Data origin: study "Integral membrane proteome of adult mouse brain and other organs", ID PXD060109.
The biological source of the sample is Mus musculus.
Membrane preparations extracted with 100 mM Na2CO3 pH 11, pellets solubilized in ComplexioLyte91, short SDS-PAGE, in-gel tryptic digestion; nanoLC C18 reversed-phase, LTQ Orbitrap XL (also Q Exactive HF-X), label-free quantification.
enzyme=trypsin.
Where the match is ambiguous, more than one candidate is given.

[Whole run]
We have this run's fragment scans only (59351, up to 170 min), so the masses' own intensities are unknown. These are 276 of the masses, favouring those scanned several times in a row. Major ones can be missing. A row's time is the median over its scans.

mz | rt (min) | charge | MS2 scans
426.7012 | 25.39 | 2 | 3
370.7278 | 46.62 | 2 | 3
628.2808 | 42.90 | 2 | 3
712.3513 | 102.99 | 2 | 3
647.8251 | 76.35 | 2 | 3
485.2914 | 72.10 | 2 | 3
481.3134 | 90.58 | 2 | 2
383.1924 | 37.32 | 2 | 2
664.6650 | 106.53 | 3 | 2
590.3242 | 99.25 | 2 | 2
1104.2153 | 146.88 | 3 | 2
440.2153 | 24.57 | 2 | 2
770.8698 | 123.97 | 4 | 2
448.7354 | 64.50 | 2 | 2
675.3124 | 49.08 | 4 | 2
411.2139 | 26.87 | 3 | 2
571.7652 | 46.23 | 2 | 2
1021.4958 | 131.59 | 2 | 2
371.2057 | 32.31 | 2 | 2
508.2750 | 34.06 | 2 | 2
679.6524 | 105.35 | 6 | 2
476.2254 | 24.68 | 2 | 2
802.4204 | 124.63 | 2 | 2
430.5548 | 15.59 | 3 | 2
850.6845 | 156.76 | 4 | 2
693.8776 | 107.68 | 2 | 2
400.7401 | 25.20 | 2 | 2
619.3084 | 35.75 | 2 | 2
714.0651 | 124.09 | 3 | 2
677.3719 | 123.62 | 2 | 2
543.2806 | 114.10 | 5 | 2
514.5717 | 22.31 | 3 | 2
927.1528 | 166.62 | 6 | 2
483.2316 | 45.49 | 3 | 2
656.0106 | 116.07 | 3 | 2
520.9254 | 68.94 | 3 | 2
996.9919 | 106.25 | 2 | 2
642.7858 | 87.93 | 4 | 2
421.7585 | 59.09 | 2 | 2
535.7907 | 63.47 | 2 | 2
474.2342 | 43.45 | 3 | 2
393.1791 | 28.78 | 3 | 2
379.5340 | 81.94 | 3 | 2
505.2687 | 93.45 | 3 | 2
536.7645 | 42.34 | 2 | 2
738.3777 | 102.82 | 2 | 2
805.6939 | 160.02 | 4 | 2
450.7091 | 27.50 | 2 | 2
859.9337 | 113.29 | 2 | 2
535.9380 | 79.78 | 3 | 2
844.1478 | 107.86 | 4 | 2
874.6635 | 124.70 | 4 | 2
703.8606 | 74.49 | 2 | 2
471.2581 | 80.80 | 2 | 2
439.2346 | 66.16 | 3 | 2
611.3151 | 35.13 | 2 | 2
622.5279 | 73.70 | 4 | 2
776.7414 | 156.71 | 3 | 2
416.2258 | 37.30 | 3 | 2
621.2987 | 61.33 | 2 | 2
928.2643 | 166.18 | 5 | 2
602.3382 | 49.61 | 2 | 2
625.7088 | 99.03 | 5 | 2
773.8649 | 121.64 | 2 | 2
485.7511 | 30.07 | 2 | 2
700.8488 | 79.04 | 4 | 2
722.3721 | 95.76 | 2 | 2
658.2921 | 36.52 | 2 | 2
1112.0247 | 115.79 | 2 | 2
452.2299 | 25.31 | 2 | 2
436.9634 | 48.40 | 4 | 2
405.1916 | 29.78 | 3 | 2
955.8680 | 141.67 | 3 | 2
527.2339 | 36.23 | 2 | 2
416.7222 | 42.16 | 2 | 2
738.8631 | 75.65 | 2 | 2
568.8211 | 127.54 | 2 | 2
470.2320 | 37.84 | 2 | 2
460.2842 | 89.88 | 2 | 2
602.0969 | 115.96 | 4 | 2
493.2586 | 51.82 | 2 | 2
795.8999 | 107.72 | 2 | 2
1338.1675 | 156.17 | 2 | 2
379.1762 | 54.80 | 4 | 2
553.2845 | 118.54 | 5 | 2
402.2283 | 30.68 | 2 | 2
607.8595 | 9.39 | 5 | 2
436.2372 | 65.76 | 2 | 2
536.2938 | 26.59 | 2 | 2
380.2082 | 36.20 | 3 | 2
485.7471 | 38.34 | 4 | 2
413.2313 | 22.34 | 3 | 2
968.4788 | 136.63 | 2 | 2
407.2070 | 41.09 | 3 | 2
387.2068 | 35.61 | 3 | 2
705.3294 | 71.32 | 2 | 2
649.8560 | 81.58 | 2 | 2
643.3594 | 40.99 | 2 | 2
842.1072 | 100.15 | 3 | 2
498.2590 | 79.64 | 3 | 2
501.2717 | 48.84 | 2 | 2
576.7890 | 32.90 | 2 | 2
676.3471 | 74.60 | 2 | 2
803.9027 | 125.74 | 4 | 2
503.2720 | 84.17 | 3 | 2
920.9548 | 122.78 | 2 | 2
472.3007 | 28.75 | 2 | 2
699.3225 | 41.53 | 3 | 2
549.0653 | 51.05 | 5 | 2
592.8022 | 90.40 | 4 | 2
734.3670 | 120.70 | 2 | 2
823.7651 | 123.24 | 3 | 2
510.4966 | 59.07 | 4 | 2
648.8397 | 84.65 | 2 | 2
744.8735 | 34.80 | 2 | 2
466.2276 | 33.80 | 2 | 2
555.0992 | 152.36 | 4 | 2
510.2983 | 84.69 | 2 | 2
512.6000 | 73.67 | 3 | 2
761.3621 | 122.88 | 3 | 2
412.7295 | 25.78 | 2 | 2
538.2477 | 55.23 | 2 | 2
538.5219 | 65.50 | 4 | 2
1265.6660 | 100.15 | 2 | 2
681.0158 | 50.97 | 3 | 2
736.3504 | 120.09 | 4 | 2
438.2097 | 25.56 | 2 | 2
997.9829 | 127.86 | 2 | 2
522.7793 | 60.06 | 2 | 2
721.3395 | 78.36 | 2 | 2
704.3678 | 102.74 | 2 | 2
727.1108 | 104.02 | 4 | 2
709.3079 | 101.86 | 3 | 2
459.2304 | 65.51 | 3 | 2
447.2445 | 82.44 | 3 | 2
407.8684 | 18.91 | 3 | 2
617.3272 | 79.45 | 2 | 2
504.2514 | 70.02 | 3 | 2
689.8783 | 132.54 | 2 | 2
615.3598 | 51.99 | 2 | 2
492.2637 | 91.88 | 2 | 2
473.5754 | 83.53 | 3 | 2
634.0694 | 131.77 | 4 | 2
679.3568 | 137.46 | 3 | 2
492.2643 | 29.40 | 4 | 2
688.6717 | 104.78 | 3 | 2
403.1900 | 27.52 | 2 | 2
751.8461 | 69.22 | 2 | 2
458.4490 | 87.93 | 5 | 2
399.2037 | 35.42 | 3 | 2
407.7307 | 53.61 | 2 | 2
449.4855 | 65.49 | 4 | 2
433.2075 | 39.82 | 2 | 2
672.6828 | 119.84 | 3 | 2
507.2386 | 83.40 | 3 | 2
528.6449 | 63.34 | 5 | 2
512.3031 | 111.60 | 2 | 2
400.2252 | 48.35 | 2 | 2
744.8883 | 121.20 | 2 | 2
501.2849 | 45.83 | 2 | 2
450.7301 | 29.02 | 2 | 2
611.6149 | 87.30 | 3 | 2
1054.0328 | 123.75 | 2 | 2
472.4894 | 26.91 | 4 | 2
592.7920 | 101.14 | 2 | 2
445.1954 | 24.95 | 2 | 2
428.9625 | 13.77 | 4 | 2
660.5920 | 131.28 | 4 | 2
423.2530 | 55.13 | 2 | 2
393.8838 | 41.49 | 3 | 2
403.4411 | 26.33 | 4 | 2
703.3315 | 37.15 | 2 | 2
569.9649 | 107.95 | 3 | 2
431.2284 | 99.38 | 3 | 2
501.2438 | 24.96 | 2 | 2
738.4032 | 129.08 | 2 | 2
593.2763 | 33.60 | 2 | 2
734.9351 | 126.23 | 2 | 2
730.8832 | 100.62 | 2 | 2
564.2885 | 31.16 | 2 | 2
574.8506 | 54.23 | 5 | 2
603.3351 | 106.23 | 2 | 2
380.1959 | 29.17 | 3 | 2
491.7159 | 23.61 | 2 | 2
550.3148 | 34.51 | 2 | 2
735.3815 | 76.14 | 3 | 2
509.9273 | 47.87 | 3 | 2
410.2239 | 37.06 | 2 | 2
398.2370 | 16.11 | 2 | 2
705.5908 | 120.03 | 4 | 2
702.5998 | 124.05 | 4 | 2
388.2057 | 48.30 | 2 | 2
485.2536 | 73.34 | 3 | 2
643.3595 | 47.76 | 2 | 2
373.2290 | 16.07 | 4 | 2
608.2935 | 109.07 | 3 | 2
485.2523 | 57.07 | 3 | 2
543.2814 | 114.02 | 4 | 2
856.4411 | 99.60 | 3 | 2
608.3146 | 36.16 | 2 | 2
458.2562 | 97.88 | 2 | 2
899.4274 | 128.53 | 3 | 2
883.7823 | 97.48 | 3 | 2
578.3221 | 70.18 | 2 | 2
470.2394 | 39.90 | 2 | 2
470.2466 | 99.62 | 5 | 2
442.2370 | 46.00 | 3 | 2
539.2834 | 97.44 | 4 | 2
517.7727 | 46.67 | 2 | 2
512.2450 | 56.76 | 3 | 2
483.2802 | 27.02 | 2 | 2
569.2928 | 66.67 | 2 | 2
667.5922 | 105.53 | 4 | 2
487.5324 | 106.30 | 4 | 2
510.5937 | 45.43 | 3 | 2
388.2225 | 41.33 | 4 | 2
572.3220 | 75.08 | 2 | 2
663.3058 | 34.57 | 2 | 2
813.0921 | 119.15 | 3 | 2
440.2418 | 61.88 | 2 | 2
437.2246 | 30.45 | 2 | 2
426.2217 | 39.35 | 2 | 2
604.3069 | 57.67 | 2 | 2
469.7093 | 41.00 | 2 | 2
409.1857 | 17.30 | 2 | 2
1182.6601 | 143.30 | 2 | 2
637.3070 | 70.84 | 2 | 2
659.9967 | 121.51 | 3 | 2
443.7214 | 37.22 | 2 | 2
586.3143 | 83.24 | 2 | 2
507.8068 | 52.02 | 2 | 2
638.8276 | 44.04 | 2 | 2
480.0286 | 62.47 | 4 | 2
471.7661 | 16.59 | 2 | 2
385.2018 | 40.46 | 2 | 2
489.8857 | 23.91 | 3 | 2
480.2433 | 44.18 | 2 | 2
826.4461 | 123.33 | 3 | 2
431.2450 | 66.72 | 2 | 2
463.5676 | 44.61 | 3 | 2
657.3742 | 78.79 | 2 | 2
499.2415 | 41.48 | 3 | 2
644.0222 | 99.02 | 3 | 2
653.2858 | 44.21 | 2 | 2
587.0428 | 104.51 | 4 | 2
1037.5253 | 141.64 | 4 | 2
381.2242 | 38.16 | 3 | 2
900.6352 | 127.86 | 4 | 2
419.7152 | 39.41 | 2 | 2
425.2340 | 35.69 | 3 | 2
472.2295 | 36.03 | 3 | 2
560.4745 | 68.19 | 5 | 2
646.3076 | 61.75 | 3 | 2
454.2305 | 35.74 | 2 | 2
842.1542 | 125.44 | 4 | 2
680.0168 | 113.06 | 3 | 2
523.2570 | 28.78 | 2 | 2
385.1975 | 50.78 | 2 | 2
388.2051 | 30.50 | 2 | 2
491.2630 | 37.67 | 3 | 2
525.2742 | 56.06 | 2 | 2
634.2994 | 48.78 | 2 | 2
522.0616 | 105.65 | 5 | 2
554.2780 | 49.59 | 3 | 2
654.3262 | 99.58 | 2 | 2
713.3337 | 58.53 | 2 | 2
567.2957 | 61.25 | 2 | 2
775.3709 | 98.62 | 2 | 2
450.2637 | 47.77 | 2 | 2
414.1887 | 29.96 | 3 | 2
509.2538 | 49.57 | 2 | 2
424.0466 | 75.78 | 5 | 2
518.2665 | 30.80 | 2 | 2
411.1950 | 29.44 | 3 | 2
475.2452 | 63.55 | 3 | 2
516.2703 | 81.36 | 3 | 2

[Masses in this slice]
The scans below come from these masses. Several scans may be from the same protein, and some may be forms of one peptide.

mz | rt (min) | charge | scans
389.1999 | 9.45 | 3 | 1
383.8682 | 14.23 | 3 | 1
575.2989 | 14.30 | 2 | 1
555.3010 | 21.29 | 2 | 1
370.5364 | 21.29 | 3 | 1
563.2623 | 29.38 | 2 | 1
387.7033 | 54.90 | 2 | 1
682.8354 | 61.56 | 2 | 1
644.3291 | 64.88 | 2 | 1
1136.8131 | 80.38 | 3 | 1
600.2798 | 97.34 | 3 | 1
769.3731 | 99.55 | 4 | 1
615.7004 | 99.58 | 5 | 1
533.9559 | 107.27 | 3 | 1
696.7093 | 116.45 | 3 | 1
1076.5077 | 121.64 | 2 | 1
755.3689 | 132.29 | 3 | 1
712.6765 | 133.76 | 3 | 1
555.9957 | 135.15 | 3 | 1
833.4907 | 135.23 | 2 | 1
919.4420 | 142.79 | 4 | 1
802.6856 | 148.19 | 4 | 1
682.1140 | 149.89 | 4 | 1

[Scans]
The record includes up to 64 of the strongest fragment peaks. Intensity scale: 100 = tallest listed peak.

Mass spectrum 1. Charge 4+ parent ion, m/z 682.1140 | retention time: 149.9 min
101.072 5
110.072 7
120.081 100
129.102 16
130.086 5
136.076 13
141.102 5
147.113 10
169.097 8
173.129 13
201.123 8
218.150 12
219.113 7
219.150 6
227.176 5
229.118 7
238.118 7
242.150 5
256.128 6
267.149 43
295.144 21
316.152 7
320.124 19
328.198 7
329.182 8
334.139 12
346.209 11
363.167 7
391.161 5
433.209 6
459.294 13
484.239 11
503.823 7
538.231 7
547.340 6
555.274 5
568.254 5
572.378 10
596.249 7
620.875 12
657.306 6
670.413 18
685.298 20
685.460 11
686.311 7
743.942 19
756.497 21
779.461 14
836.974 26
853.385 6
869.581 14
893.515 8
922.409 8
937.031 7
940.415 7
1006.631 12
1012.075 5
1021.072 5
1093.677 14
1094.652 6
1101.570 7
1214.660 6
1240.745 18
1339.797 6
What each peak is: 101.072 -> immonium Q | 110.072 -> immonium H | 120.081 -> immonium F | 129.102 -> y(1)-H2O | 130.086 -> y(1)-NH3 | 141.102 -> int(AP-CO) | 147.113 -> y(1) | 169.097 -> int(AP) | 201.123 -> y(2)-NH3 | 218.150 -> y(2) | 219.113 -> int(AF) | 227.176 -> int(LL) | 229.118 -> int(LD) | 238.118 -> int(PAS-H2O) | 242.150 -> int(LQ) | 256.128 -> int(PAS) | 267.149 -> a(2) | 295.144 -> b(2) | 316.152 -> int(SLD) | 320.124 -> int(FGD) | 328.198 -> y(3)-H2O | 329.182 -> y(3)-NH3 | 334.139 -> int(DAF) | 346.209 -> y(3) | 391.161 -> int(FGDA) | 433.209 -> int(DAFV) | 459.294 -> y(4) | 484.239 -> int(PASLD) | 503.823 -> y(9)++ | 547.340 -> y(10)++ | 555.274 -> int(PASLDA) | 572.378 -> y(5) | 596.249 -> b(5)-H2O | 620.875 -> y(11)++ | 657.306 -> a(6) | 670.413 -> y(12)++ | 685.298 -> b(6) | 685.460 -> y(6) | 743.942 -> y(13)++ | 756.497 -> y(7) | 779.461 -> y(14)++ | 836.974 -> y(15)++ | 853.385 -> b(8) | 869.581 -> y(8) | 893.515 -> y(16)++ | 922.409 -> b(9)-H2O | 937.031 -> y(17)++ | 940.415 -> b(9) | 1006.631 -> y(9) | 1012.075 -> y(19)-H2O++ | 1021.072 -> y(19)++ | 1093.677 -> y(10) | 1240.745 -> y(11) | 1339.797 -> y(12)
Sequence: FFFGDAPASLDAFVFSHLALLLQAK (0.99)

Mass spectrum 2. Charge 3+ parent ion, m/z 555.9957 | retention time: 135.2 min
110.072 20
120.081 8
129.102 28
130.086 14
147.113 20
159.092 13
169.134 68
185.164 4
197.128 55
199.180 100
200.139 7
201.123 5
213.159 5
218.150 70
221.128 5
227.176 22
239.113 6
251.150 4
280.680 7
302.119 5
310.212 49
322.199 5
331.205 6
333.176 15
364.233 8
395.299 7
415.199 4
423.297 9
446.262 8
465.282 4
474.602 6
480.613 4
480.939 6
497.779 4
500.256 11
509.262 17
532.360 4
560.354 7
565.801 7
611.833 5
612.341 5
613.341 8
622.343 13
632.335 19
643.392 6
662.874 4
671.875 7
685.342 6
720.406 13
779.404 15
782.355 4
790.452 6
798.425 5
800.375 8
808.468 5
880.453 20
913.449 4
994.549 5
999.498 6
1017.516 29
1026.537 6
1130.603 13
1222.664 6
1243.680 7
What each peak is: 110.072 -> immonium H | 120.081 -> immonium F | 129.102 -> y(1)-H2O | 130.086 -> y(1)-NH3 | 147.113 -> y(1) | 159.092 -> immonium W | 169.134 -> int(PV-CO) | 185.164 -> int(VL-CO) | 197.128 -> int(PV) | 199.180 -> a(2) | 200.139 -> y(2)-H2O | 201.123 -> y(2)-NH3 | 213.159 -> int(VL) | 218.150 -> y(2) | 227.176 -> b(2) | 239.113 -> int(HT) | 251.150 -> int(IH) | 310.212 -> int(LPV) | 333.176 -> y(3) | 364.233 -> int(LIH) | 395.299 -> a(4) | 415.199 -> int(WID) | 423.297 -> b(4) | 446.262 -> y(4) | 465.282 -> int(LIHT) | 500.256 -> y(8)-H2O++ | 509.262 -> y(8)++ | 560.354 -> int(PVLIH) | 565.801 -> y(9)++ | 613.341 -> y(10)-H2O++ | 622.343 -> y(10)++ | 632.335 -> y(5) | 662.874 -> y(11)-H2O++ | 671.875 -> y(11)++ | 720.406 -> y(12)++ | 779.404 -> y(6) | 880.453 -> y(7) | 999.498 -> y(8)-H2O | 1017.516 -> y(8) | 1130.603 -> y(9) | 1243.680 -> y(10)
Sequence: LLPVLIHTFWIDAK (0.99)

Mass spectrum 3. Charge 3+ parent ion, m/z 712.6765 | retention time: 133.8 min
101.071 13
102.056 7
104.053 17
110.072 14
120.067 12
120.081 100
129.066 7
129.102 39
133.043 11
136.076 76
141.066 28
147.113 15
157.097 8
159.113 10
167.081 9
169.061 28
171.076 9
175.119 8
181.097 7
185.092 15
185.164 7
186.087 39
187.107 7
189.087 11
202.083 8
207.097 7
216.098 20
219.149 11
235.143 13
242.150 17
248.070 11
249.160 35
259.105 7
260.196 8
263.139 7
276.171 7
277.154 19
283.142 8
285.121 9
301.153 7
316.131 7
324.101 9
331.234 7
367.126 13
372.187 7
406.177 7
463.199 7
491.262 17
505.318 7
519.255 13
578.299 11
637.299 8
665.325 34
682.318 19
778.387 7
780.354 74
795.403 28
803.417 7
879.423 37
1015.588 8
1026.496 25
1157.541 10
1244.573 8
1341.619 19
What each peak is: 104.053 -> immonium M | 120.081 -> immonium F | 129.102 -> y(1)-H2O | 133.043 -> immonium C(cam) | 136.076 -> immonium Y | 147.113 -> y(1) | 157.097 -> int(PS-CO) | 167.081 -> int(PS-H2O) | 185.092 -> int(PS) | 202.083 -> int(SN) | 248.070 -> int(SC[Carbamidomethyl]) | 249.160 -> a(2) | 259.105 -> int(GSN) | 260.196 -> y(2) | 277.154 -> b(2) | 316.131 -> int(PSM) | 331.234 -> y(3) | 372.187 -> int(GSNI) | 463.199 -> int(PSMF) | 491.262 -> y(4) | 578.299 -> y(5) | 665.325 -> y(6) | 682.318 -> b(6) | 778.387 -> b(7)-NH3 | 780.354 -> y(7) | 795.403 -> b(7) | 879.423 -> y(8) | 1026.496 -> y(9) | 1157.541 -> y(10) | 1244.573 -> y(11) | 1341.619 -> y(12)
Sequence: IYFGSNIPSMFVDSSC[Carbamidomethyl]ALK (0.99)

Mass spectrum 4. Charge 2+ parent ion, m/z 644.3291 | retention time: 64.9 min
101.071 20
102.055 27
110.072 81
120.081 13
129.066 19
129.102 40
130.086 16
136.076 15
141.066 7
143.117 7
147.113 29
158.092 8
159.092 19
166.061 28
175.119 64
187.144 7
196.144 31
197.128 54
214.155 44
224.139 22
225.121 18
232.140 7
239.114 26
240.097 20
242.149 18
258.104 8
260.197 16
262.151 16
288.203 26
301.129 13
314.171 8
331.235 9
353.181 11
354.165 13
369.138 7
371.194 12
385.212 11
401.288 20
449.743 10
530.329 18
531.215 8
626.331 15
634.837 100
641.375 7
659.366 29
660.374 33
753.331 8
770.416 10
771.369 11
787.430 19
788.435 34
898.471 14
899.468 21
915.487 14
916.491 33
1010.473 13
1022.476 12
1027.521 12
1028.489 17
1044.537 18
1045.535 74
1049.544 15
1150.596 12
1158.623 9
What each peak is: 101.071 -> immonium Q | 110.072 -> immonium H | 129.102 -> y(1)-H2O | 130.086 -> y(1)-NH3 | 147.113 -> y(1) | 159.092 -> immonium W | 239.114 -> b(2) | 260.197 -> y(2) | 331.235 -> y(3) | 753.331 -> b(7)-H2O | 1049.544 -> y(9) | 1150.596 -> y(10)
Sequence: HTMQTTAWALK (0.99)
Probable second peptide in the scan: QLEQQEEILR/2 at m/z 643.34, with 175.119 -> y(1) | 242.149 -> b(2) | 288.203 -> y(2) | 371.194 -> b(3) | 401.288 -> y(3) | 530.329 -> y(4) | 787.430 -> y(6) | 915.487 -> y(7) | 1044.537 -> y(8)

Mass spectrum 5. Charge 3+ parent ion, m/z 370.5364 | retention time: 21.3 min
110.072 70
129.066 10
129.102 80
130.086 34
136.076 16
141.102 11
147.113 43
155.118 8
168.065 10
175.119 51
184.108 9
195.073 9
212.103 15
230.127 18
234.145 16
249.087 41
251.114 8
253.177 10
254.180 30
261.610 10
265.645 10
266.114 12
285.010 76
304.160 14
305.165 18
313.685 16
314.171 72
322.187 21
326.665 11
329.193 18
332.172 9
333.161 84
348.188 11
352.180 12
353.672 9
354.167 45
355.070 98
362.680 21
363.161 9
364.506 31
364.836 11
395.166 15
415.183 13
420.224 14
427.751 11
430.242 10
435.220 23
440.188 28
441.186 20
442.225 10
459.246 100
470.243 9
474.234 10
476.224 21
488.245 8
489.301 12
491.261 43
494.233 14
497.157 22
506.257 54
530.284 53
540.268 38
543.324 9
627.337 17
What each peak is: 129.102 -> y(1)-H2O | 130.086 -> y(1)-NH3 | 136.076 -> immonium Y | 147.113 -> y(1) | 234.145 -> y(2) | 329.193 -> b(6)-H2O++ | 348.188 -> y(3) | 420.224 -> b(3) | 435.220 -> y(4) | 474.234 -> b(4)-NH3 | 488.245 -> y(5)-H2O | 491.261 -> b(4) | 506.257 -> y(5)
Sequence: KYQAIASNSK (0.99)

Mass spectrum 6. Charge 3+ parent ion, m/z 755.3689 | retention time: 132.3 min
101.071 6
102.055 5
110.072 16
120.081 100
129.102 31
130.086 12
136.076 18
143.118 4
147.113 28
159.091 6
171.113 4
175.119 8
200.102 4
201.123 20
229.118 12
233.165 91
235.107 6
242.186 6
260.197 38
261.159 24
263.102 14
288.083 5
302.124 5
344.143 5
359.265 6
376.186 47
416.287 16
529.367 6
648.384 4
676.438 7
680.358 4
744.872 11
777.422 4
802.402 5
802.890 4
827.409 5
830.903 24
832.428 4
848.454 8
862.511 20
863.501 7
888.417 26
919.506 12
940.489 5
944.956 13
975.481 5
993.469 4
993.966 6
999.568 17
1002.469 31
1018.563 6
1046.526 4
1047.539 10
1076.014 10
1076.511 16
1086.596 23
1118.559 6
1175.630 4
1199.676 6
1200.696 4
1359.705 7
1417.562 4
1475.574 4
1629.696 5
What each peak is: 102.055 -> immonium E | 110.072 -> immonium H | 120.081 -> immonium F | 129.102 -> y(1)-H2O | 130.086 -> y(1)-NH3 | 143.118 -> int(LG-CO) | 147.113 -> y(1) | 171.113 -> int(LG) | 201.123 -> int(LS) | 229.118 -> int(DL) | 233.165 -> a(2) | 235.107 -> int(FD-CO) | 242.186 -> y(2)-H2O | 260.197 -> y(2) | 261.159 -> b(2) | 263.102 -> int(FD) | 288.083 -> int(DGD) | 344.143 -> int(DLD) | 359.265 -> y(3) | 376.186 -> b(3) | 416.287 -> y(4) | 529.367 -> y(5) | 676.438 -> y(6) | 680.358 -> y(12)++ | 744.872 -> y(13)++ | 802.402 -> y(14)++ | 830.903 -> y(15)++ | 862.511 -> y(8) | 888.417 -> y(16)++ | 944.956 -> y(17)++ | 993.469 -> y(18)-H2O++ | 993.966 -> y(18)-H2O++ M+1 | 999.568 -> y(9) | 1002.469 -> y(18)++ | 1076.014 -> y(19)++ | 1076.511 -> y(19)++ M+1 | 1086.596 -> y(10) | 1199.676 -> y(11) | 1359.705 -> y(12)
Sequence: IFDLDGDEC[Carbamidomethyl]LSHGEFLGVLK (0.99)

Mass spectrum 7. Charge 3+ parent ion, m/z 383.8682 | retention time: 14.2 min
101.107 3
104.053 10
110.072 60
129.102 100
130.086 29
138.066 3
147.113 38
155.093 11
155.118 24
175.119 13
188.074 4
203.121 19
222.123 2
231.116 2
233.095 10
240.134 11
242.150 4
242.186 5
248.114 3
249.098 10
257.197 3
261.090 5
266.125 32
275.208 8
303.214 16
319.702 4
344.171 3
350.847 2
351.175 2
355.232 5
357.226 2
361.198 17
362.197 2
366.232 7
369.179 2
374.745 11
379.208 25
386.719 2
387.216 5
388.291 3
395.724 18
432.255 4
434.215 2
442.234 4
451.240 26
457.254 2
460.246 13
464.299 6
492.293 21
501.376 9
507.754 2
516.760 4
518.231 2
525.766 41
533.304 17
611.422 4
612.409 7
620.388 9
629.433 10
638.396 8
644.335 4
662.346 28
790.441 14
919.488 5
What each peak is: 101.107 -> immonium K | 104.053 -> immonium M | 175.119 -> y(1) | 203.121 -> a(2) | 231.116 -> b(2) | 303.214 -> y(2) | 350.847 -> y(8)+++ | 386.719 -> y(6)-H2O++ | 395.724 -> y(6)++ | 432.255 -> y(3) | 451.240 -> y(7)-H2O++ | 460.246 -> y(7)++ | 516.760 -> y(8)-H2O++ | 518.231 -> int(MEKE) | 525.766 -> y(8)++ | 533.304 -> y(4) | 644.335 -> y(5)-H2O | 662.346 -> y(5) | 790.441 -> y(6) | 919.488 -> y(7)
Sequence: VMEKETEKR (0.99)

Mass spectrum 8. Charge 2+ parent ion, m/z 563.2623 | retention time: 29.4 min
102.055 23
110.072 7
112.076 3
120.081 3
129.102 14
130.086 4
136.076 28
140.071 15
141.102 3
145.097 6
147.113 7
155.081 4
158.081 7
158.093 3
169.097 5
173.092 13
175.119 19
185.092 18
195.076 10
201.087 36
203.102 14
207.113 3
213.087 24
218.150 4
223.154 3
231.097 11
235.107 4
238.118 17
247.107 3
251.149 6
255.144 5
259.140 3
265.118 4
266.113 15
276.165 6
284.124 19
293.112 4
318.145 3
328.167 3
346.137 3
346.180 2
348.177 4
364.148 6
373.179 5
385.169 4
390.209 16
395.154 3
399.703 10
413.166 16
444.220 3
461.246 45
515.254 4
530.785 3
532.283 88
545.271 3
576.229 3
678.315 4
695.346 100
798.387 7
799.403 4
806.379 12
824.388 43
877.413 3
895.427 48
What each peak is: 102.055 -> a(1) | 136.076 -> immonium Y | 145.097 -> int(TA-CO) | 155.081 -> int(TA-H2O) | 158.093 -> y(1)-NH3 | 173.092 -> int(TA) | 175.119 -> y(1) | 201.087 -> int(AE) | 203.102 -> a(2) | 207.113 -> int(YA-CO) | 213.087 -> b(2)-H2O | 231.097 -> b(2) | 235.107 -> int(YA) | 259.140 -> y(2)-NH3 | 265.118 -> int(EY-CO) | 276.165 -> y(2) | 284.124 -> b(3)-H2O | 293.112 -> int(EY) | 346.137 -> int(AEY-H2O) | 348.177 -> y(6)++ | 364.148 -> int(AEY) | 373.179 -> y(3)-NH3 | 390.209 -> y(3) | 413.166 -> b(4)-H2O | 444.220 -> y(4)-NH3 | 461.246 -> y(4) | 515.254 -> y(5)-NH3 | 532.283 -> y(5) | 576.229 -> b(5)-H2O | 678.315 -> y(6)-NH3 | 695.346 -> y(6) | 806.379 -> y(7)-H2O | 824.388 -> y(7) | 877.413 -> y(8)-H2O | 895.427 -> y(8)
Sequence: ETAEYAANTR (0.99)

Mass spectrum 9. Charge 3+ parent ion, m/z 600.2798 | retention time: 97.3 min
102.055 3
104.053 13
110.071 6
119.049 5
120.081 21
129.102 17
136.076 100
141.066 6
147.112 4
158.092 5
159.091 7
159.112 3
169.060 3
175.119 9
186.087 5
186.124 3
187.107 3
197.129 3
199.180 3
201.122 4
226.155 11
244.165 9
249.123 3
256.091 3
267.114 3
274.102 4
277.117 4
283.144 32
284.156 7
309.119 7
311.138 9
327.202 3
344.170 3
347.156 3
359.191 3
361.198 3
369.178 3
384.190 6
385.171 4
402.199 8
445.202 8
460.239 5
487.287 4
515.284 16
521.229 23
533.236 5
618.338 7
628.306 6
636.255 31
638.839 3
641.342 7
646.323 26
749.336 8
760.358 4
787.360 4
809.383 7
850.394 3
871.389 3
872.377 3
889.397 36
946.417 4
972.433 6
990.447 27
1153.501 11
What each peak is: none
Sequence: no confident match

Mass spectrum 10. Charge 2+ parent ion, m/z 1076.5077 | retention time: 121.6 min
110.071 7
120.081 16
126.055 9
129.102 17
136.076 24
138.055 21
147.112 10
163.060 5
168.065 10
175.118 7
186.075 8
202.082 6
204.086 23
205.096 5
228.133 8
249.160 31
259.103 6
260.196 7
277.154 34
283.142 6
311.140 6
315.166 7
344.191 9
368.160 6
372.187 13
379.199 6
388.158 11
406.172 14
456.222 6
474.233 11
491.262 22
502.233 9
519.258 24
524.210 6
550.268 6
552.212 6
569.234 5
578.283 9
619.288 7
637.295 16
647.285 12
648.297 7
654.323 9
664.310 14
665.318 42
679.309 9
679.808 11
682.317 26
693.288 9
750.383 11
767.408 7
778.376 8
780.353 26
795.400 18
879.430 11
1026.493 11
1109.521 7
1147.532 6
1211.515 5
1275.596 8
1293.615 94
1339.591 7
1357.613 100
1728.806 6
Compared with scan 3, this peptide measures about 15.99 Da heavier. The peaks in common include scan 3's b(7), y(1), y(2), y(4), y(6), y(7), y(8) and y(9). Moved by the same mass: that scan's y(12) to 1357.613.
What each peak is: 120.081 -> immonium F | 129.102 -> y(1)-H2O | 136.076 -> immonium Y | 147.112 -> y(1) | 202.082 -> int(SN) | 205.096 -> int(FG) | 228.133 -> int(NI) | 249.160 -> a(2) | 259.103 -> int(GSN) | 260.196 -> y(2) | 277.154 -> b(2) | 283.142 -> int(YF-CO) | 311.140 -> int(YF) | 315.166 -> int(SNI) | 368.160 -> int(YFG) | 372.187 -> int(GSNI) | 406.172 -> int(FGSN) | 474.233 -> y(4)-NH3 | 491.262 -> y(4) | 550.268 -> b(5)-H2O | 648.297 -> y(6)-NH3 | 654.323 -> a(6) | 664.310 -> b(6)-H2O | 665.318 -> y(6) | 679.309 -> y(12)++ | 679.808 -> y(12)++ M+1 | 682.317 -> b(6) | 693.288 -> int(PSM[Oxidation]FVD) | 767.408 -> a(7) | 778.376 -> b(7)-NH3 | 780.353 -> y(7) | 795.400 -> b(7) | 879.430 -> y(8) | 1026.493 -> y(9) | 1109.521 -> y(10)-CH4SO | 1293.615 -> y(12)-CH4SO | 1339.591 -> y(12)-H2O | 1357.613 -> y(12) | 1728.806 -> y(16)
Sequence: IYFGSNIPSM[Oxidation]FVDSSC[Carbamidomethyl]ALK (0.99)

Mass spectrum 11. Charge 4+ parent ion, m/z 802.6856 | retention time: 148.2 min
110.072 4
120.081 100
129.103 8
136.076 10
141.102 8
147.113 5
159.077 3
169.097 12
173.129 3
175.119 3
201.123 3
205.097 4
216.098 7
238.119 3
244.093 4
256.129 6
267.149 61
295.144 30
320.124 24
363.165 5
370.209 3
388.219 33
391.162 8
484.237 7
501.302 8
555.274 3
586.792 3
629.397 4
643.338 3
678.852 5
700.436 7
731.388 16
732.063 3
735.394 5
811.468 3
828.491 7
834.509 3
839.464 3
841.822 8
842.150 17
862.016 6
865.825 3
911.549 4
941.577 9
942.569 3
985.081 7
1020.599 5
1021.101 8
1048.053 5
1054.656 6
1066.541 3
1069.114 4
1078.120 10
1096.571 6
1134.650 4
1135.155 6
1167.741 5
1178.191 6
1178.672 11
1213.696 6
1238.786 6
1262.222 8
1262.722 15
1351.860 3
Compared with scan 1, the neutral mass is about 482.29 Da heavier. Recurring here: that scan's b(2) and y(1). Shifted by that mass: scan 1's y(2) to 700.436 (y(7) here), y(3) to 828.491 (y(8) here), y(4) to 941.577 (y(9) here), y(5) to 1054.656 (y(10) here), y(6) to 1167.741 (y(11) here).
What each peak is: 110.072 -> immonium H | 120.081 -> immonium F | 129.103 -> y(1)-H2O | 141.102 -> int(AP-CO) | 147.113 -> y(1) | 159.077 -> int(AS) | 169.097 -> int(AP) | 173.129 -> int(SL-CO) | 201.123 -> int(SL) | 205.097 -> int(FG) | 238.119 -> int(PAS-H2O) | 244.093 -> int(GDA) | 256.129 -> int(PAS) | 267.149 -> a(2) | 295.144 -> b(2) | 320.124 -> int(FGD) | 370.209 -> y(4)-H2O | 388.219 -> y(4) | 391.162 -> int(FGDA) | 484.237 -> int(PASLD) | 501.302 -> y(5) | 555.274 -> int(PASLDA) | 629.397 -> y(6) | 700.436 -> y(7) | 811.468 -> y(8)-NH3 | 828.491 -> y(8) | 841.822 -> y(24)+++ | 842.150 -> y(24)+++ M+1 | 862.016 -> y(16)++ | 911.549 -> y(17)++ | 941.577 -> y(9) | 985.081 -> y(18)++ | 1020.599 -> y(19)++ | 1021.101 -> y(19)++ M+1 | 1054.656 -> y(10) | 1069.114 -> y(20)-H2O++ | 1078.120 -> y(20)++ | 1134.650 -> y(21)++ | 1135.155 -> y(21)++ M+1 | 1167.741 -> y(11) | 1178.191 -> y(22)++ | 1213.696 -> y(23)++ | 1238.786 -> y(12) | 1262.222 -> y(24)++ | 1262.722 -> y(24)++ M+1 | 1351.860 -> y(13)
Sequence: FFFGDAPASLDAFVFSHLALLLQAKLPSGK (0.99)

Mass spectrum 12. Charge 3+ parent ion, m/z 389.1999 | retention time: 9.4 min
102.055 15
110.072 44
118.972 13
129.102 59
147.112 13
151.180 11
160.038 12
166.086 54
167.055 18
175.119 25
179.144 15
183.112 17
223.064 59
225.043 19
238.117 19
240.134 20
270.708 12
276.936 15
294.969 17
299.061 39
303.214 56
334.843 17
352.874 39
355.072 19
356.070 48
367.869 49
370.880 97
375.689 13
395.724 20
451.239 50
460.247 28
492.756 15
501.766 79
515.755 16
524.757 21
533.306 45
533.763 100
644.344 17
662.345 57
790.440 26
Compared with scan 7, this peptide measures about 16.00 Da heavier. Recurring here: scan 7's y(1), y(2), y(4), y(5), y(6), y(6)++ and y(7)++. Moved by the same mass, divided by the ion's charge: that scan's y(8)++ to 533.763.
What each peak is: 102.055 -> immonium E | 175.119 -> y(1) | 183.112 -> b(2)-CH4SO | 303.214 -> y(2) | 367.869 -> p-CH4SO+++ | 395.724 -> y(6)++ | 451.239 -> y(7)-H2O++ | 460.247 -> y(7)++ | 501.766 -> y(8)-CH4SO++ | 524.757 -> y(8)-H2O++ | 533.306 -> y(4) | 533.763 -> y(8)++ | 662.345 -> y(5) | 790.440 -> y(6)
Sequence: VM[Oxidation]EKETEKR (0.99)

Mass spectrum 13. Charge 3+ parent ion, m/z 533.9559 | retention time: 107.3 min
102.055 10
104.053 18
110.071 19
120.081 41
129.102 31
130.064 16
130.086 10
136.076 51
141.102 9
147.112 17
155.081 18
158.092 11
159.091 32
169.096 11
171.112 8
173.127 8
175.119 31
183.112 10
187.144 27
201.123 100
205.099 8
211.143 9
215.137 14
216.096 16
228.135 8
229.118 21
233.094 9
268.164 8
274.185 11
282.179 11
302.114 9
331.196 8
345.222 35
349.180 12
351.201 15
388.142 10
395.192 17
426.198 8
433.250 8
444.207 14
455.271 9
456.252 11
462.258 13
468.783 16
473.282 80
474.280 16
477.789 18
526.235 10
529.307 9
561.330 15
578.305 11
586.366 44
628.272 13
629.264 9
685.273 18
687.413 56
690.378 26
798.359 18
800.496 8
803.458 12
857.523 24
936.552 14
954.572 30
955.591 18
What each peak is: 104.053 -> immonium M | 141.102 -> int(AP-CO) | 155.081 -> int(PG) | 158.092 -> y(1)-NH3 | 169.096 -> int(AP) | 171.112 -> int(GL) | 175.119 -> y(1) | 187.144 -> int(LT-CO) | 201.123 -> a(2) | 205.099 -> int(TM-CO) | 215.137 -> int(LT) | 216.096 -> int(NT) | 228.135 -> int(LN) | 229.118 -> b(2) | 233.094 -> int(TM) | 268.164 -> int(PGL) | 274.185 -> y(2) | 345.222 -> y(3) | 426.198 -> b(4)-H2O | 444.207 -> b(4) | 455.271 -> y(4)-H2O | 456.252 -> y(4)-NH3 | 468.783 -> y(9)-H2O++ | 473.282 -> y(4) | 477.789 -> y(9)++ | 586.366 -> y(5) | 628.272 -> b(6)-H2O | 629.264 -> b(6)-NH3 | 687.413 -> y(6) | 800.496 -> y(7) | 857.523 -> y(8) | 936.552 -> y(9)-H2O | 954.572 -> y(9)
Sequence: DLNTMAPGLTIQAVR (0.99)

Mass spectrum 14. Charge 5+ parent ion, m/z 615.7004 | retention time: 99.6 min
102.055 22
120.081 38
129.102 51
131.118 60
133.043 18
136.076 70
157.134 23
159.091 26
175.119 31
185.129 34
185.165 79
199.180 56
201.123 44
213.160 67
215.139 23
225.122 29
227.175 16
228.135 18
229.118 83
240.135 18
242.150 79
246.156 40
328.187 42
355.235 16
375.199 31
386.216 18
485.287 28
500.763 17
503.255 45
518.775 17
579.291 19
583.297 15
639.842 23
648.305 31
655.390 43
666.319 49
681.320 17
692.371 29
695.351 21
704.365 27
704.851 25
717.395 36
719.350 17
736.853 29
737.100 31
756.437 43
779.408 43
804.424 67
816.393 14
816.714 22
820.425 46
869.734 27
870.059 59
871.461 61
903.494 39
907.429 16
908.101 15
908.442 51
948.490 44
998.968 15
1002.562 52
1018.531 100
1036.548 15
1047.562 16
What each peak is: 102.055 -> immonium E | 133.043 -> immonium C(cam) | 136.076 -> immonium Y | 175.119 -> y(1) | 225.122 -> b(2)-NH3 | 242.150 -> b(2) | 246.156 -> y(2) | 355.235 -> b(3) | 375.199 -> y(3) | 503.255 -> y(4) | 518.775 -> y(8)++ | 583.297 -> y(9)++ | 639.842 -> y(10)++ | 648.305 -> y(5)-H2O | 666.319 -> y(5) | 695.351 -> y(11)-H2O++ | 704.365 -> y(11)++ | 779.408 -> y(6) | 816.393 -> y(20)+++ | 869.734 -> y(21)+++ | 907.429 -> y(22)+++ | 908.442 -> y(7) | 1018.531 -> y(8)-H2O | 1036.548 -> y(8)
Sequence: LQLLC[Carbamidomethyl]GEHKSENEEELEKELYQEAR (0.99)
Probable second peptide in the scan: ALVQQLEQFR/2 at m/z 616.34, with 185.129 -> b(2) | 579.291 -> y(4) | 692.371 -> y(5) | 948.490 -> y(7) | 1047.562 -> y(8)

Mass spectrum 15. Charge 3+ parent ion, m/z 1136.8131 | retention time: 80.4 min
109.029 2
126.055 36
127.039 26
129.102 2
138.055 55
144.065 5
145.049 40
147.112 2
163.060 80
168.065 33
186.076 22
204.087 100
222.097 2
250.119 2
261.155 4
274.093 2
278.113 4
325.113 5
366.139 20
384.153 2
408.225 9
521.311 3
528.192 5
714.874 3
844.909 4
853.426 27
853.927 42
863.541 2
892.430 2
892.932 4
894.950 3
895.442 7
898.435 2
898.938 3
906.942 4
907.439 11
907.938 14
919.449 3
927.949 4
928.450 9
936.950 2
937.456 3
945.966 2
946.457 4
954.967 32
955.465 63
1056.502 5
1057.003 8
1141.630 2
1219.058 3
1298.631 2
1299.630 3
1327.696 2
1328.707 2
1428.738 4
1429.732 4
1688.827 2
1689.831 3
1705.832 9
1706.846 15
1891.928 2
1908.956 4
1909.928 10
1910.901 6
What each peak is: 129.102 -> y(1)-H2O | 138.055 -> HexNAc fragment | 144.065 -> HexNAc fragment | 147.112 -> y(1) | 168.065 -> HexNAc-2H2O | 186.076 -> HexNAc-H2O | 204.087 -> HexNAc | 250.119 -> a(2) | 261.155 -> y(2) | 278.113 -> b(2) | 366.139 -> HexHexNAc | 408.225 -> y(3) | 521.311 -> y(4) | 528.192 -> Hex2HexNAc | 714.874 -> y(12)++ | 853.426 -> Y0++ | 853.927 -> Y0++ M+1 | 863.541 -> y(7) | 954.967 -> Y1++ | 955.465 -> Y1++ M+1 | 1056.502 -> Y2++ | 1057.003 -> Y2++ M+1 | 1141.630 -> y(9) | 1298.631 -> b(11) | 1299.630 -> b(11) M+1 | 1327.696 -> y(11) | 1328.707 -> y(11) M+1 | 1428.738 -> y(12) | 1429.732 -> y(12) M+1 | 1705.832 -> Y0 | 1706.846 -> Y0 M+1
Sequence: N[Glycan:HexNAc2Hex8]YTADYDKTLIFNK (0.90)

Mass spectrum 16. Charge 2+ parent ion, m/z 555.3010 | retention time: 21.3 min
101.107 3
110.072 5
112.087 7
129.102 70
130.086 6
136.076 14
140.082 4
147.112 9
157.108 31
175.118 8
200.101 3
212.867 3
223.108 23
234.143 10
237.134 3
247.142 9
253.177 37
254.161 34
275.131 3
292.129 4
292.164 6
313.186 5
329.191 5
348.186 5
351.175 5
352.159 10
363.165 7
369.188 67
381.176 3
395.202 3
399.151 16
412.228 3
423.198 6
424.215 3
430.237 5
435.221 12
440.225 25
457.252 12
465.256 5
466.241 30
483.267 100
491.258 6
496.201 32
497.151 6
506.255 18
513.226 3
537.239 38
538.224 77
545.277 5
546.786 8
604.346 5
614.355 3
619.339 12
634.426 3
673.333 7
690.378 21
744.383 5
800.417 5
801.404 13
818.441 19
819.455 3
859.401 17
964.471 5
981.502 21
The same neutral mass as scan 5, at another charge and at about the same time. The peaks in common include scan 5's b(4), y(1), y(2), y(3), y(4) and y(5).
What each peak is: 101.107 -> a(1) | 129.102 -> y(1)-H2O | 130.086 -> y(1)-NH3 | 136.076 -> immonium Y | 147.112 -> y(1) | 234.143 -> y(2) | 292.164 -> b(2) | 313.186 -> int(QAI) | 329.191 -> b(6)-H2O++ | 348.186 -> y(3) | 363.165 -> int(YQA) | 435.221 -> y(4) | 491.258 -> b(4) | 506.255 -> y(5) | 546.786 -> p-NH3++ | 604.346 -> b(5) | 619.339 -> y(6) | 690.378 -> y(7) | 800.417 -> y(8)-H2O | 801.404 -> y(8)-NH3 | 818.441 -> y(8) | 964.471 -> y(9)-NH3 | 981.502 -> y(9)
Sequence: KYQAIASNSK (0.99)

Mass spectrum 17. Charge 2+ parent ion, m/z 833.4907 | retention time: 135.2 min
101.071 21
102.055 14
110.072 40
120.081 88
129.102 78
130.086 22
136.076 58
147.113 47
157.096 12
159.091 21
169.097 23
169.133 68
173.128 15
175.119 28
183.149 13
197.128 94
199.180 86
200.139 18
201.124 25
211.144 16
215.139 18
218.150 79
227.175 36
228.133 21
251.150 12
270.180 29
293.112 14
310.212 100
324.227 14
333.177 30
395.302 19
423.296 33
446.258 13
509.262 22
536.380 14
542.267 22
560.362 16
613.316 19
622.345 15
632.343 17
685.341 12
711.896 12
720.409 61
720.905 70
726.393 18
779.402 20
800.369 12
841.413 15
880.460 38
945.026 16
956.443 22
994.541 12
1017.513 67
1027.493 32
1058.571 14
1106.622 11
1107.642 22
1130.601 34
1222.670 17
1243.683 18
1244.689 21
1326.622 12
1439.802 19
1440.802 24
Same neutral mass as scan 2, at another charge and at about the same time. The peaks in common include scan 2's y(6), y(7), y(8), y(8)++, y(9), y(10), y(10)++ and y(12)++.
What each peak is: 110.072 -> immonium H | 120.081 -> immonium F | 129.102 -> y(1)-H2O | 130.086 -> y(1)-NH3 | 147.113 -> y(1) | 159.091 -> immonium W | 169.133 -> int(PV-CO) | 183.149 -> int(LP-CO) | 197.128 -> int(PV) | 199.180 -> a(2) | 200.139 -> y(2)-H2O | 201.124 -> y(2)-NH3 | 211.144 -> int(LP) | 218.150 -> y(2) | 227.175 -> b(2) | 251.150 -> int(IH) | 310.212 -> int(LPV) | 324.227 -> b(3) | 333.177 -> y(3) | 395.302 -> a(4) | 423.296 -> b(4) | 446.258 -> y(4) | 509.262 -> y(8)++ | 536.380 -> b(5) | 622.345 -> y(10)++ | 632.343 -> y(5) | 711.896 -> y(12)-NH3++ | 720.409 -> y(12)++ | 720.905 -> y(12)++ M+1 | 779.402 -> y(6) | 880.460 -> y(7) | 1017.513 -> y(8) | 1130.601 -> y(9) | 1243.683 -> y(10) | 1244.689 -> y(10) M+1 | 1439.802 -> y(12) | 1440.802 -> y(12) M+1
Sequence: LLPVLIHTFWIDAK (0.99)

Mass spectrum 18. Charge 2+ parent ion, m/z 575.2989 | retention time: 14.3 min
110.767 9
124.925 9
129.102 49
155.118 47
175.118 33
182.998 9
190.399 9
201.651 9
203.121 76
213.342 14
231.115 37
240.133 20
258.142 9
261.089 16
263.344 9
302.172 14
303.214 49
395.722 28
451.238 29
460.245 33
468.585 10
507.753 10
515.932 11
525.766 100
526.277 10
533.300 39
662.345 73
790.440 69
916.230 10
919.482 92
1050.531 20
Same neutral mass as scan 7, in a different charge state and at about the same time. Recurring here: scan 7's y(2), y(4), y(5), y(6), y(6)++, y(7), y(7)++ and y(8)++.
What each peak is: 175.118 -> y(1) | 203.121 -> a(2) | 231.115 -> b(2) | 240.133 -> int(EK-H2O) | 258.142 -> int(EK) | 261.089 -> int(ME) | 303.214 -> y(2) | 395.722 -> y(6)++ | 451.238 -> y(7)-H2O++ | 460.245 -> y(7)++ | 525.766 -> y(8)++ | 533.300 -> y(4) | 662.345 -> y(5) | 790.440 -> y(6) | 919.482 -> y(7) | 1050.531 -> y(8)
Sequence: VMEKETEKR (0.99)

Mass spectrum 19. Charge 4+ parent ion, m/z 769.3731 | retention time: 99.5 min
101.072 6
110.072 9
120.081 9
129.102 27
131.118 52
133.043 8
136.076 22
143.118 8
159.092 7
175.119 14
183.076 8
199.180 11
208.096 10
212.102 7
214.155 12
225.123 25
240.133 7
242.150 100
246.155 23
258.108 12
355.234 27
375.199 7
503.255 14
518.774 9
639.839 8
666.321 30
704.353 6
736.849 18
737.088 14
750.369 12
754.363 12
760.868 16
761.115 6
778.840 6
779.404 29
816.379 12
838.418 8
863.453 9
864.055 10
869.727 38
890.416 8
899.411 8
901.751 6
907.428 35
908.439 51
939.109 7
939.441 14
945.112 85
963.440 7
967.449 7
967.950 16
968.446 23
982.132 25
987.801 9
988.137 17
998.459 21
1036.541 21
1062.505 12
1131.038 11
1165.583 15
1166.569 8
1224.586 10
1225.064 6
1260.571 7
Same neutral mass as scan 14, in a different charge state and at about the same time. Shared peaks include scan 14's y(7), y(8), y(8)++, y(10)++, y(11)++, y(20)+++, y(21)+++ and y(22)+++.
What each peak is: 101.072 -> immonium Q | 110.072 -> immonium H | 133.043 -> immonium C(cam) | 136.076 -> immonium Y | 175.119 -> y(1) | 214.155 -> a(2) | 225.123 -> b(2)-NH3 | 242.150 -> b(2) | 246.155 -> y(2) | 258.108 -> int(QE) | 355.234 -> b(3) | 375.199 -> y(3) | 503.255 -> y(4) | 518.774 -> y(8)++ | 639.839 -> y(10)++ | 666.321 -> y(5) | 704.353 -> y(11)++ | 754.363 -> y(18)+++ | 760.868 -> b(13)-H2O++ | 779.404 -> y(6) | 816.379 -> y(20)+++ | 869.727 -> y(21)+++ | 890.416 -> y(14)++ | 907.428 -> y(22)+++ | 908.439 -> y(7) | 945.112 -> y(23)+++ | 967.449 -> b(24)+++ | 987.801 -> y(24)+++ | 988.137 -> y(24)+++ M+1 | 998.459 -> y(16)++ | 1036.541 -> y(8) | 1062.505 -> y(17)++ | 1131.038 -> y(18)++ | 1165.583 -> y(9)
Sequence: LQLLC[Carbamidomethyl]GEHKSENEEELEKELYQEAR (0.99)

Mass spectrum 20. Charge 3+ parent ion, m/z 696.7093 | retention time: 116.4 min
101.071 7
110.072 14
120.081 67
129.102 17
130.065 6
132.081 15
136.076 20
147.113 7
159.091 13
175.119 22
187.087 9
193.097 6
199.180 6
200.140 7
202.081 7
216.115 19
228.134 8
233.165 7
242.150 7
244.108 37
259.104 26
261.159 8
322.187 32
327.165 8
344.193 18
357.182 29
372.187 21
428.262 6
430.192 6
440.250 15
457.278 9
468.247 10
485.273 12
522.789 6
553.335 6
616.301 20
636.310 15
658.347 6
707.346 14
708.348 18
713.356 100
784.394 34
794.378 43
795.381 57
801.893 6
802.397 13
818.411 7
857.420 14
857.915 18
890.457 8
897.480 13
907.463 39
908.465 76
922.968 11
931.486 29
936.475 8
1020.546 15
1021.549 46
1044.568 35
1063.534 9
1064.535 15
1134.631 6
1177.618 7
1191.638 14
What each peak is: 101.071 -> immonium Q | 120.081 -> immonium F | 136.076 -> immonium Y | 175.119 -> y(1) | 202.081 -> b(2) | 357.182 -> y(6)++ | 430.192 -> b(4) | 522.789 -> b(9)++ | 616.301 -> y(5) | 713.356 -> y(6) | 784.394 -> y(7) | 818.411 -> b(7) | 897.480 -> y(8) | 931.486 -> b(8) | 1044.568 -> b(9) | 1191.638 -> b(10)
Sequence: NSDLKPYIIFIAPPSQER (0.99)
Probable second peptide in the scan: GSNLLLSAAQDFR/2 at m/z 696.37, with 259.104 -> b(3) | 322.187 -> y(2) | 372.187 -> b(4) | 485.273 -> b(5) | 636.310 -> y(5) | 707.346 -> y(6) | 794.378 -> y(7) | 907.463 -> y(8) | 1020.546 -> y(9)

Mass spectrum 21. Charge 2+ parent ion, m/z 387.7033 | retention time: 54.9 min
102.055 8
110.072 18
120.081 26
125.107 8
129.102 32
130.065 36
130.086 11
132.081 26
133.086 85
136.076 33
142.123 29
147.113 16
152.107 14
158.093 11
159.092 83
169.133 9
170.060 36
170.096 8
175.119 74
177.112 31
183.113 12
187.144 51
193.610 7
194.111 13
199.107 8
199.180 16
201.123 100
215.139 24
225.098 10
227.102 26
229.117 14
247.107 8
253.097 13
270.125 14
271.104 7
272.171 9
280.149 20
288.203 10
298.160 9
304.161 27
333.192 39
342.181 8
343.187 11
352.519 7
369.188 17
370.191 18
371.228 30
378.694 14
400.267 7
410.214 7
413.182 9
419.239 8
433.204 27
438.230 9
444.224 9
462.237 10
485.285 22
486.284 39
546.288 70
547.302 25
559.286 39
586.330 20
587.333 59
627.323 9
What each peak is: none
Sequence: not identified

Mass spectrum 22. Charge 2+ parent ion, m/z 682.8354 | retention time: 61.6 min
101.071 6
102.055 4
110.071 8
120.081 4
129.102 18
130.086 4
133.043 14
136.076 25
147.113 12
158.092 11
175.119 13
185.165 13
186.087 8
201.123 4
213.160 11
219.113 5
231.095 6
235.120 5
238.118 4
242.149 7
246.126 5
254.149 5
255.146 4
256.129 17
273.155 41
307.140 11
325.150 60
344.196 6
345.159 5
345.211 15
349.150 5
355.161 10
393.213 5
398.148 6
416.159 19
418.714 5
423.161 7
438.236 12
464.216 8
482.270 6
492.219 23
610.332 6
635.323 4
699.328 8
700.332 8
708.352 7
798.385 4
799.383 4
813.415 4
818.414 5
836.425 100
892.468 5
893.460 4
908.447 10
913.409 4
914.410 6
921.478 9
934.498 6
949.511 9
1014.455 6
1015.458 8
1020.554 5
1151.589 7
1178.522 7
What each peak is: none
Sequence: no peptide assigned

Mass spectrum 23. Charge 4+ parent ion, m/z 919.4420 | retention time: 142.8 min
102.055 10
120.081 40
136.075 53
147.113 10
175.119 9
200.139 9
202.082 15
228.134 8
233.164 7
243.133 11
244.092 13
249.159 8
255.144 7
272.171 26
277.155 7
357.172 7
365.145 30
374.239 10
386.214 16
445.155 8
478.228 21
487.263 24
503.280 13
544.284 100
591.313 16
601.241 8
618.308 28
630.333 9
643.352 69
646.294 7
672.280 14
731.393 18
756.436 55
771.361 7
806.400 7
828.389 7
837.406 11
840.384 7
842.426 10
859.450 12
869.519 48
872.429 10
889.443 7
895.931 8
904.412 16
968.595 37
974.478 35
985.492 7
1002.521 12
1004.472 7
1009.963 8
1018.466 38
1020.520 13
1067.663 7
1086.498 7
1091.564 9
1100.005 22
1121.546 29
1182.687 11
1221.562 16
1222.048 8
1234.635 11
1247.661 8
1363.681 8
What each peak is: 102.055 -> immonium E | 120.081 -> immonium F | 136.075 -> immonium Y | 147.113 -> y(1) | 374.239 -> y(3) | 503.280 -> y(4) | 618.308 -> y(5) | 630.333 -> b(5) | 646.294 -> b(16)+++ | 731.393 -> y(6) | 771.361 -> b(19)+++ | 840.384 -> b(14)++ | 842.426 -> y(7)-NH3 | 859.450 -> y(7) | 872.429 -> b(7) | 904.412 -> b(15)++ | 974.478 -> y(8) | 1009.963 -> b(17)-NH3++ | 1018.466 -> b(17)++ | 1100.005 -> b(18)++ | 1121.546 -> y(9) | 1234.635 -> y(10) | 1363.681 -> y(11)
Sequence: IHHELNQFC[Trioxidation]SAHTLQEVYIELFDQIDENLK (0.80)

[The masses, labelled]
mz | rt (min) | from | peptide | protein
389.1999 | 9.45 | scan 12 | VM[Oxidation]EKETEKR | Erlin1
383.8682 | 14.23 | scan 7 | VMEKETEKR | Erlin1
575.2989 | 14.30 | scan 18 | VMEKETEKR | Erlin1
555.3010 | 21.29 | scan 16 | KYQAIASNSK | Erlin1
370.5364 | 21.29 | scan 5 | KYQAIASNSK | Erlin1
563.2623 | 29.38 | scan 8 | ETAEYAANTR | Plin1
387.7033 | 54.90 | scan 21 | not assigned | -
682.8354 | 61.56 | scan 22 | not assigned | -
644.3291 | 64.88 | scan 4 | HTMQTTAWALK | Plin1
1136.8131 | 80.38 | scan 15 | N[Glycan:HexNAc2Hex8]YTADYDKTLIFNK | Erlin1
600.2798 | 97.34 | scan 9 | not assigned | -
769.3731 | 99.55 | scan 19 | LQLLC[Carbamidomethyl]GEHKSENEEELEKELYQEAR | Mtx1
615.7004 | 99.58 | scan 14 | LQLLC[Carbamidomethyl]GEHKSENEEELEKELYQEAR | Mtx1
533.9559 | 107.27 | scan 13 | DLNTMAPGLTIQAVR | Erlin1
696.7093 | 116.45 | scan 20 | NSDLKPYIIFIAPPSQER | Pals1
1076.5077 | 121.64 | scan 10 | IYFGSNIPSM[Oxidation]FVDSSC[Carbamidomethyl]ALK | Erlin1
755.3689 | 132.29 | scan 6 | IFDLDGDEC[Carbamidomethyl]LSHGEFLGVLK | Micu2
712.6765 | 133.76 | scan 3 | IYFGSNIPSMFVDSSC[Carbamidomethyl]ALK | Erlin1
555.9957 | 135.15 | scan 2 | LLPVLIHTFWIDAK | Mtx1
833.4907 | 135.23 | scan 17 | LLPVLIHTFWIDAK | Mtx1
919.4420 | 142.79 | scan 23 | IHHELNQFC[Trioxidation]SAHTLQEVYIELFDQIDENLK (uncertain) | Erlin1, if the peptide is right
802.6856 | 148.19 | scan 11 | FFFGDAPASLDAFVFSHLALLLQAKLPSGK | Mtx1
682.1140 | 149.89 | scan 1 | FFFGDAPASLDAFVFSHLALLLQAK | Mtx1

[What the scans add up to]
- Scans 1, 2, 11, 14, 17 and 19: 4 peptides of Metaxin-1 (Mtx1, P47802). These scans cover residues 104-117, 151-175 and 190-219 of its 317 residues.
- Scans 3, 5, 7, 10, 12, 13, 15, 16 and 18: 5 peptides of Erlin-1 (Erlin1, Q91X78). These scans cover residues 108-121, 157-171, 235-243 and 287-315 of its 348 residues. Scan 23 may belong here too.
- Scans 4 and 8: 2 peptides of Perilipin-1 (Plin1, Q8CGN5). These scans cover residues 159-168 and 231-241 of its 517 residues.